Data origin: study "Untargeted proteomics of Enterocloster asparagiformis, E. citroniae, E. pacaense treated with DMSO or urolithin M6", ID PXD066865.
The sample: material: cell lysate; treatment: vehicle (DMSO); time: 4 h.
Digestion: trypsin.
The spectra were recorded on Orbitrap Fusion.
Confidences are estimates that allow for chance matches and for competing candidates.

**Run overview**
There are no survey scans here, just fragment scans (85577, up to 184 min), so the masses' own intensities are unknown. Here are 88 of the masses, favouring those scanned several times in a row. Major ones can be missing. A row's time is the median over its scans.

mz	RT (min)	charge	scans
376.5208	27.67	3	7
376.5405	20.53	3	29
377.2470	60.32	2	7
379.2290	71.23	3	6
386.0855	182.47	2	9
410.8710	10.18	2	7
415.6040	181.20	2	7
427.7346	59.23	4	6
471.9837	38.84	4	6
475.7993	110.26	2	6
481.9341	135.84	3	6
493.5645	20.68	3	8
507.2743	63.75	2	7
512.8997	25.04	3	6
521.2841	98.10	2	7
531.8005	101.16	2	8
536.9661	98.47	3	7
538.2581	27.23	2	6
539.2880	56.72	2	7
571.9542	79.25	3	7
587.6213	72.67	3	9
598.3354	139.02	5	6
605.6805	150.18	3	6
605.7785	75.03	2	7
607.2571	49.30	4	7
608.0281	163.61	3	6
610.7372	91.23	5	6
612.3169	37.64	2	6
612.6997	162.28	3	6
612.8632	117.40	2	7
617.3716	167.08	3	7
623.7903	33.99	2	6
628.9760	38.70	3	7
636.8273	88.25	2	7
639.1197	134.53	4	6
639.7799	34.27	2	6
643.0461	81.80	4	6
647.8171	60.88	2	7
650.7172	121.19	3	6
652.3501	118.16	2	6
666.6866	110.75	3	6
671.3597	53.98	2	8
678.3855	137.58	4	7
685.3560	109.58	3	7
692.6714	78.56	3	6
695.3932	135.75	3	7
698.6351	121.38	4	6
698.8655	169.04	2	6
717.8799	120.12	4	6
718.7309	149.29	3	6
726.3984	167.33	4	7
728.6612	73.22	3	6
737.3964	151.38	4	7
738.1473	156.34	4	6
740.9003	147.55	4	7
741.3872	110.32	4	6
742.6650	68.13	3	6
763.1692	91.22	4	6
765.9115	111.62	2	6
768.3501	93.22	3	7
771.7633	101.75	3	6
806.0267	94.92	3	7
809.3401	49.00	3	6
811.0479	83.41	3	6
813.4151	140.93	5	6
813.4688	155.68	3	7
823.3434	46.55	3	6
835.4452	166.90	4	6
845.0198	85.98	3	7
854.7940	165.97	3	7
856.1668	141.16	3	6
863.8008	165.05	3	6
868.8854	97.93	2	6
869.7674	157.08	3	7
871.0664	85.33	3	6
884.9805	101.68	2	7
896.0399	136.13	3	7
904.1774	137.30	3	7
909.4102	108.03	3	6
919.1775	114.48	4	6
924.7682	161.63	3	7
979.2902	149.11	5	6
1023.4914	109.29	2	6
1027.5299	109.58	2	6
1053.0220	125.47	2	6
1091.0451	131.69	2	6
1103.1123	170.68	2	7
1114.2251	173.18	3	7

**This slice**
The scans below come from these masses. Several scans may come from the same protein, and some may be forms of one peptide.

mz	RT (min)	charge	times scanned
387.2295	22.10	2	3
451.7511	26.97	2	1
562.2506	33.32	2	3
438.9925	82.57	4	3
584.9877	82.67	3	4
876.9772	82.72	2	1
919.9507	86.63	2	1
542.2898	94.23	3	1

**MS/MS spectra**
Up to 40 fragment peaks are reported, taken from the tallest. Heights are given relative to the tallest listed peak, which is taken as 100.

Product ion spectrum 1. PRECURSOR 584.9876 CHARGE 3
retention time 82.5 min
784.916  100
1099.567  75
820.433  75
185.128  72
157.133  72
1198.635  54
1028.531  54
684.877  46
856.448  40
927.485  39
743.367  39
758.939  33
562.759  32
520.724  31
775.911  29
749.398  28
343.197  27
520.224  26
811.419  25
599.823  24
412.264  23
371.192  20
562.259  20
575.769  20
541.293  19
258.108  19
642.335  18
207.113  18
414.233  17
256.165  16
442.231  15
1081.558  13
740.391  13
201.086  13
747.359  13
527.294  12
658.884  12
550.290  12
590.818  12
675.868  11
Candidate: IAAEGIVATALTDDHKK (prob. 99%)
Annotated peaks: {"784.916": "y15 2+", "1099.567": "y10", "820.433": "y16 2+", "185.128": "b2", "157.133": "a2", "1198.635": "y11", "1028.531": "y9", "684.877": "y13 2+", "856.448": "y7", "927.485": "y8", "743.367": "y6", "775.911": "y15-H2O 2+", "749.398": "y14 2+", "343.197": "int. VATA", "599.823": "y11 2+", "412.264": "y3", "371.192": "int. AEGI", "258.108": "int. AEG", "414.233": "a5", "256.165": "b3", "442.231": "b5", "1081.558": "y10-H2O", "740.391": "y14-H2O 2+", "201.086": "int. AE", "527.294": "y4", "550.290": "y10 2+", "590.818": "y11-H2O 2+", "675.868": "y13-H2O 2+"}

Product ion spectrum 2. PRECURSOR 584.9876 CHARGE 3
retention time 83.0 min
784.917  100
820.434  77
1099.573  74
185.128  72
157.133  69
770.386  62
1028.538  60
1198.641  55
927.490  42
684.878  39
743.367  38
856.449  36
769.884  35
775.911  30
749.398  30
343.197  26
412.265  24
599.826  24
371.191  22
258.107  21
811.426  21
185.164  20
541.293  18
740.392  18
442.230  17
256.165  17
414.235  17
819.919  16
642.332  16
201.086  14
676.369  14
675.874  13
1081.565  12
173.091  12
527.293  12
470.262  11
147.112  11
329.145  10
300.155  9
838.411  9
Same precursor as scan 1 and at about the same time. Recurring here: scan 1's y9, y10, y11, y11 2+, y13 2+, y14 2+, y15 2+ and y16 2+.
Candidate: IAAEGIVATALTDDHKK (prob. 99%)
Annotated peaks: {"784.917": "y15 2+", "820.434": "y16 2+", "1099.573": "y10", "185.128": "b2", "157.133": "a2", "1028.538": "y9", "1198.641": "y11", "927.490": "y8", "684.878": "y13 2+", "743.367": "y6", "856.449": "y7", "775.911": "y15-H2O 2+", "749.398": "y14 2+", "343.197": "int. VATA", "412.265": "y3", "599.826": "y11 2+", "371.191": "int. AEGI", "258.107": "int. AEG", "811.426": "y16-H2O 2+", "740.392": "y14-H2O 2+", "442.230": "b5", "256.165": "b3", "414.235": "a5", "201.086": "int. AE", "676.369": "y13-NH3 2+", "675.874": "y13-H2O 2+", "1081.565": "y10-H2O", "173.091": "int. AT", "527.293": "y4", "147.112": "y1", "329.145": "int. AAEG", "300.155": "int. EGI"}

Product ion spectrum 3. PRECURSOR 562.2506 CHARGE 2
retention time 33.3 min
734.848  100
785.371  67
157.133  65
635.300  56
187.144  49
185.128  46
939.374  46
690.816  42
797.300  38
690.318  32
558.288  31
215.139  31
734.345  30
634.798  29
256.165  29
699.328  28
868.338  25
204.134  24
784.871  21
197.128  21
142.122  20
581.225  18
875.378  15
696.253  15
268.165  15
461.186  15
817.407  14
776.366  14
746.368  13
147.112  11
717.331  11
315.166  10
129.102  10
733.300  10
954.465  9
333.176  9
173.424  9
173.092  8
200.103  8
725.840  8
Candidate: ALAATDGDM(ox)DK (prob. 99%)
Annotated peaks: {"157.133": "a2", "185.128": "b2", "939.374": "y9", "797.300": "y7", "256.165": "b3", "868.338": "y8", "581.225": "y5", "875.378": "y9-CH4SO", "696.253": "y6", "461.186": "y9-H2O 2+", "147.112": "y1", "129.102": "y1-H2O", "733.300": "y7-CH4SO"}
Probable co-eluting peptide: ITAQGEGAHASTPQEGK [z=3] - y2 204.134, b2 215.139, y3 333.176, y5 558.288, y7 746.368, y8 817.407, y9 954.465

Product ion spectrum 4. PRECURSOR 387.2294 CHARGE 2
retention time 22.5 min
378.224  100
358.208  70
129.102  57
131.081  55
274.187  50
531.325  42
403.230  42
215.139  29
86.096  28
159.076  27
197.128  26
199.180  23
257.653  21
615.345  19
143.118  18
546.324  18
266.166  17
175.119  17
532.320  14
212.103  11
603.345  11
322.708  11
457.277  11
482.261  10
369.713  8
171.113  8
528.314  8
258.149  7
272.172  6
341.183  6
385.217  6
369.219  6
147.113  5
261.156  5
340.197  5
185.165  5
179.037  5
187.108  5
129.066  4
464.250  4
Candidate: not identified

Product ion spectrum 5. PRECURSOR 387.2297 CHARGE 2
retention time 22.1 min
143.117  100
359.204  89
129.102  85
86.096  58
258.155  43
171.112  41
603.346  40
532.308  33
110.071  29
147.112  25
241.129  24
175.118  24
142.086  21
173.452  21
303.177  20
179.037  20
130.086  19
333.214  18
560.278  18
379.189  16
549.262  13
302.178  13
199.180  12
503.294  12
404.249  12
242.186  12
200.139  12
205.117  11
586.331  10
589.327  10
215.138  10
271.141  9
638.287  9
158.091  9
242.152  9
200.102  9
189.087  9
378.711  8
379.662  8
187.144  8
Candidate: GLAGAAK(cm)K (prob. 75%)
Annotated peaks: {"143.117": "a2", "129.102": "y1-H2O", "86.096": "immonium L/I", "171.112": "b2", "603.346": "y6", "532.308": "y5", "147.112": "y1", "130.086": "y1-NH3", "333.214": "y2", "302.178": "y6 2+", "404.249": "y3", "586.331": "y6-NH3", "271.141": "int. AGAA", "242.152": "b3", "200.102": "int. AGA", "378.711": "precursor-NH3 2+"}

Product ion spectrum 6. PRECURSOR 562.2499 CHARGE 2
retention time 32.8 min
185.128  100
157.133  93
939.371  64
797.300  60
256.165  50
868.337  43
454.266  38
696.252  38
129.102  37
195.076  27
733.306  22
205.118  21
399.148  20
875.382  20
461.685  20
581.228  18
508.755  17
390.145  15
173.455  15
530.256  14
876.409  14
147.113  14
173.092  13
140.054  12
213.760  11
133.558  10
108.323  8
Same precursor as scan 3. Recurring here: scan 3's b2, b3, y1, y5, y6, y7, y8 and y9.
Candidate: ALAATDGDM(ox)DK (prob. 99%)
Annotated peaks: {"185.128": "b2", "157.133": "a2", "939.371": "y9", "797.300": "y7", "256.165": "b3", "868.337": "y8", "696.252": "y6", "129.102": "y1-H2O", "399.148": "y7 2+", "581.228": "y5", "390.145": "y7-H2O 2+", "530.256": "precursor-CH4SO 2+", "147.113": "y1", "173.092": "int. AT"}

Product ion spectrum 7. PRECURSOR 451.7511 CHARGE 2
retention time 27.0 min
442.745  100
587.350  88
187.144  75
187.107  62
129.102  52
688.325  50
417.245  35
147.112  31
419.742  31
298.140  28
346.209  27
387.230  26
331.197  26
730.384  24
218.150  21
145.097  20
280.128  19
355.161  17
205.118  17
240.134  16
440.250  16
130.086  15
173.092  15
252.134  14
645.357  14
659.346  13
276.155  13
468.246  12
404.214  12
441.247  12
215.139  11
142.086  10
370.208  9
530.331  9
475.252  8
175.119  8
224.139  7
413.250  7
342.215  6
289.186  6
Candidate: EK(cm)GLAGAAK (prob. 75%)
Annotated peaks: {"442.745": "precursor-H2O 2+", "587.350": "y7", "129.102": "y1-H2O", "417.245": "y5", "147.112": "y1", "298.140": "b2-H2O", "346.209": "y4", "387.230": "y8 2+", "218.150": "y2", "355.161": "b3-H2O", "130.086": "y1-NH3", "468.246": "b4-H2O", "530.331": "y6", "289.186": "y3"}

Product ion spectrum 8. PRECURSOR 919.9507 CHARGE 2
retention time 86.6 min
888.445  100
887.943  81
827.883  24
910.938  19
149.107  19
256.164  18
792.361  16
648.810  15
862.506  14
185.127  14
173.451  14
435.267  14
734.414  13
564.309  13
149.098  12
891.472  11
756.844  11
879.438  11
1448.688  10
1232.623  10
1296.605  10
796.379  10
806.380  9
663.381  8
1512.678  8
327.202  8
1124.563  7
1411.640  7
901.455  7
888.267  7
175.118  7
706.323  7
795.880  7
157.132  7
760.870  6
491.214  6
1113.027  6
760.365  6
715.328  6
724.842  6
Relative to scan 3, the neutral mass is about 715.40 Da heavier. The peaks in common include that scan's b2 and b3. Moved by the same mass: that scan's y1 to 862.506 (y7 here), y5 to 1296.605 (y11 here), y6 to 1411.640 (y12 here), y7 to 1512.678 (y13 here).
Candidate: ALAATDGDM(ox)DKAVEFLR (prob. 99%)
Annotated peaks: {"888.445": "precursor-CH4SO 2+ isotope", "887.943": "precursor-CH4SO 2+", "827.883": "y15 2+", "910.938": "precursor-H2O 2+", "256.164": "b3", "792.361": "y14 2+", "648.810": "y11 2+", "862.506": "y7", "185.127": "b2", "435.267": "y3", "734.414": "y6", "564.309": "y4", "756.844": "y13 2+", "1448.688": "y13-CH4SO", "1232.623": "y11-CH4SO", "1296.605": "y11", "796.379": "y15-CH4SO 2+ isotope", "663.381": "y5", "1512.678": "y13", "327.202": "b4", "1124.563": "y9", "1411.640": "y12", "175.118": "y1", "706.323": "y12 2+", "795.880": "y15-CH4SO 2+", "157.132": "a2", "760.870": "y14-CH4SO 2+ isotope", "760.365": "y14-CH4SO 2+"}

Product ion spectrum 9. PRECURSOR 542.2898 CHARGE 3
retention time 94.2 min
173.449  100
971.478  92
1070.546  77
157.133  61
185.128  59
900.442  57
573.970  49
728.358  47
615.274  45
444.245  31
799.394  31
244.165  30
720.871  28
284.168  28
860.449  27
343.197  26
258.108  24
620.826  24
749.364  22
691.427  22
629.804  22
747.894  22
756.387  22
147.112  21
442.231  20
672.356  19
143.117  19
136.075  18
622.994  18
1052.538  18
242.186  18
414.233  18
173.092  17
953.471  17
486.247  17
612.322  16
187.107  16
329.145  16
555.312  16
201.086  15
Against scan 1, this peptide measures about 128.09 Da lighter. Shared peaks include scan 1's b2 and b5. Shifted by that mass: that scan's y3 to 284.168 (y2 here), y6 to 615.274 (y5 here), y7 to 728.358 (y6 here), y8 to 799.394 (y7 here), y9 to 900.442 (y8 here).
Candidate: IAAEGIVATALTDDHK (prob. 99%)
Annotated peaks: {"971.478": "y9", "1070.546": "y10", "157.133": "a2", "185.128": "b2", "900.442": "y8", "728.358": "y6", "615.274": "y5", "799.394": "y7", "720.871": "y14 2+", "284.168": "y2", "343.197": "int. VATA", "258.108": "int. AEG", "620.826": "y12 2+", "756.387": "y15 2+", "147.112": "y1", "442.231": "b5", "1052.538": "y10-H2O", "414.233": "a5", "173.092": "int. AT", "953.471": "y9-H2O", "486.247": "y9 2+", "612.322": "y12-NH3 2+", "329.145": "int. AAEG", "555.312": "b6", "201.086": "int. AE"}

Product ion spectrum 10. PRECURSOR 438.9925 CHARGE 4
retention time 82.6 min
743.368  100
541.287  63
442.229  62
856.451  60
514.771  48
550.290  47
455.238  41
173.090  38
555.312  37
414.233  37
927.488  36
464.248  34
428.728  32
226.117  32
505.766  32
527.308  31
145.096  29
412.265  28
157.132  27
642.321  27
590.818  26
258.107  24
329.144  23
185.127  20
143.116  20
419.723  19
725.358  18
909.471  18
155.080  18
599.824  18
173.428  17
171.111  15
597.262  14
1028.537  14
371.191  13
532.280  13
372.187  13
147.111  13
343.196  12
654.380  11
The same neutral mass as scan 1, at another charge and at about the same time. The peaks in common include that scan's b5, y3, y6, y7, y8, y9, y10 2+ and y11 2+.
Candidate: IAAEGIVATALTDDHKK (prob. 99%)
Annotated peaks: {"743.368": "y6", "541.287": "y10-H2O 2+", "442.229": "b5", "856.451": "y7", "514.771": "y9 2+", "550.290": "y10 2+", "455.238": "y8-H2O 2+", "173.090": "int. AT", "555.312": "b6", "414.233": "a5", "927.488": "y8", "464.248": "y8 2+", "428.728": "y7 2+", "505.766": "y9-H2O 2+", "145.096": "int. AT-CO", "412.265": "y3", "157.132": "a2", "642.321": "y5", "590.818": "y11-H2O 2+", "258.107": "int. AEG", "329.144": "int. AAEG", "185.127": "b2", "143.116": "int. GI-CO", "419.723": "y7-H2O 2+", "725.358": "y6-H2O", "909.471": "y8-H2O", "155.080": "int. AT-H2O", "599.824": "y11 2+", "171.111": "int. GI", "1028.537": "y9", "371.191": "int. AEGI", "372.187": "y6 2+", "147.111": "y1", "343.196": "int. VATA", "654.380": "b7"}

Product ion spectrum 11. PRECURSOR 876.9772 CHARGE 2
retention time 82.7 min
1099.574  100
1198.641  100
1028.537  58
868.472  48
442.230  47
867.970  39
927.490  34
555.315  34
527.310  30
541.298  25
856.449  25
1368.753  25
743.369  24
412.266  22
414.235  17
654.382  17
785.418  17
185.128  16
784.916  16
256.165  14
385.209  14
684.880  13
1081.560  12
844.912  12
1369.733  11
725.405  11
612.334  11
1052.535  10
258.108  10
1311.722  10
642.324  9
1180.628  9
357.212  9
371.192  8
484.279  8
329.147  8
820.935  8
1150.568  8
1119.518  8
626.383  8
Same neutral mass as scan 10, in a different charge state and at about the same time. Recurring here: scan 10's b6, b7, y3, y5, y6, y7, y8 and y9.
Candidate: IAAEGIVATALTDDHKK (prob. 99%)
Annotated peaks: {"1099.574": "y10", "1198.641": "y11", "1028.537": "y9", "868.472": "precursor-NH3 2+", "442.230": "b5", "867.970": "precursor-H2O 2+", "927.490": "y8", "555.315": "b6", "856.449": "y7", "1368.753": "y13", "743.369": "y6", "412.266": "y3", "414.235": "a5", "654.382": "b7", "785.418": "y15 2+ isotope", "185.128": "b2", "784.916": "y15 2+", "256.165": "b3", "385.209": "b4", "684.880": "y13 2+", "1081.560": "y10-H2O", "258.108": "int. AEG", "1311.722": "y12", "642.324": "y5", "1180.628": "y11-H2O", "357.212": "a4", "371.192": "int. AEGI", "329.147": "int. AAEG", "626.383": "a7"}

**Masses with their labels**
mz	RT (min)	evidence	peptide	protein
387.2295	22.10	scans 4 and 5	GLAGAAK(cm)K (uncertain)	tsf, if the peptide is right
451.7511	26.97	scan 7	EK(cm)GLAGAAK (uncertain)	tsf, if the peptide is right
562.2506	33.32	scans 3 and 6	ALAATDGDM(ox)DK	tsf
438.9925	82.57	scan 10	IAAEGIVATALTDDHKK	tsf
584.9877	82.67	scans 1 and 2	IAAEGIVATALTDDHKK	tsf
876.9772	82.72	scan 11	IAAEGIVATALTDDHKK	tsf
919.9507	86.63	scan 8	ALAATDGDM(ox)DKAVEFLR	tsf
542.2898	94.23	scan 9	IAAEGIVATALTDDHK	tsf

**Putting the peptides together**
- Scans 1, 2, 3, 6, 8, 9, 10 and 11: 4 peptides of Elongation factor Ts (tsf, A0A3E2VHR4, Enterocloster citroniae). These scans cover residues 26-42 and 56-72 of its 311 residues. Scans 5 and 7 may belong here too.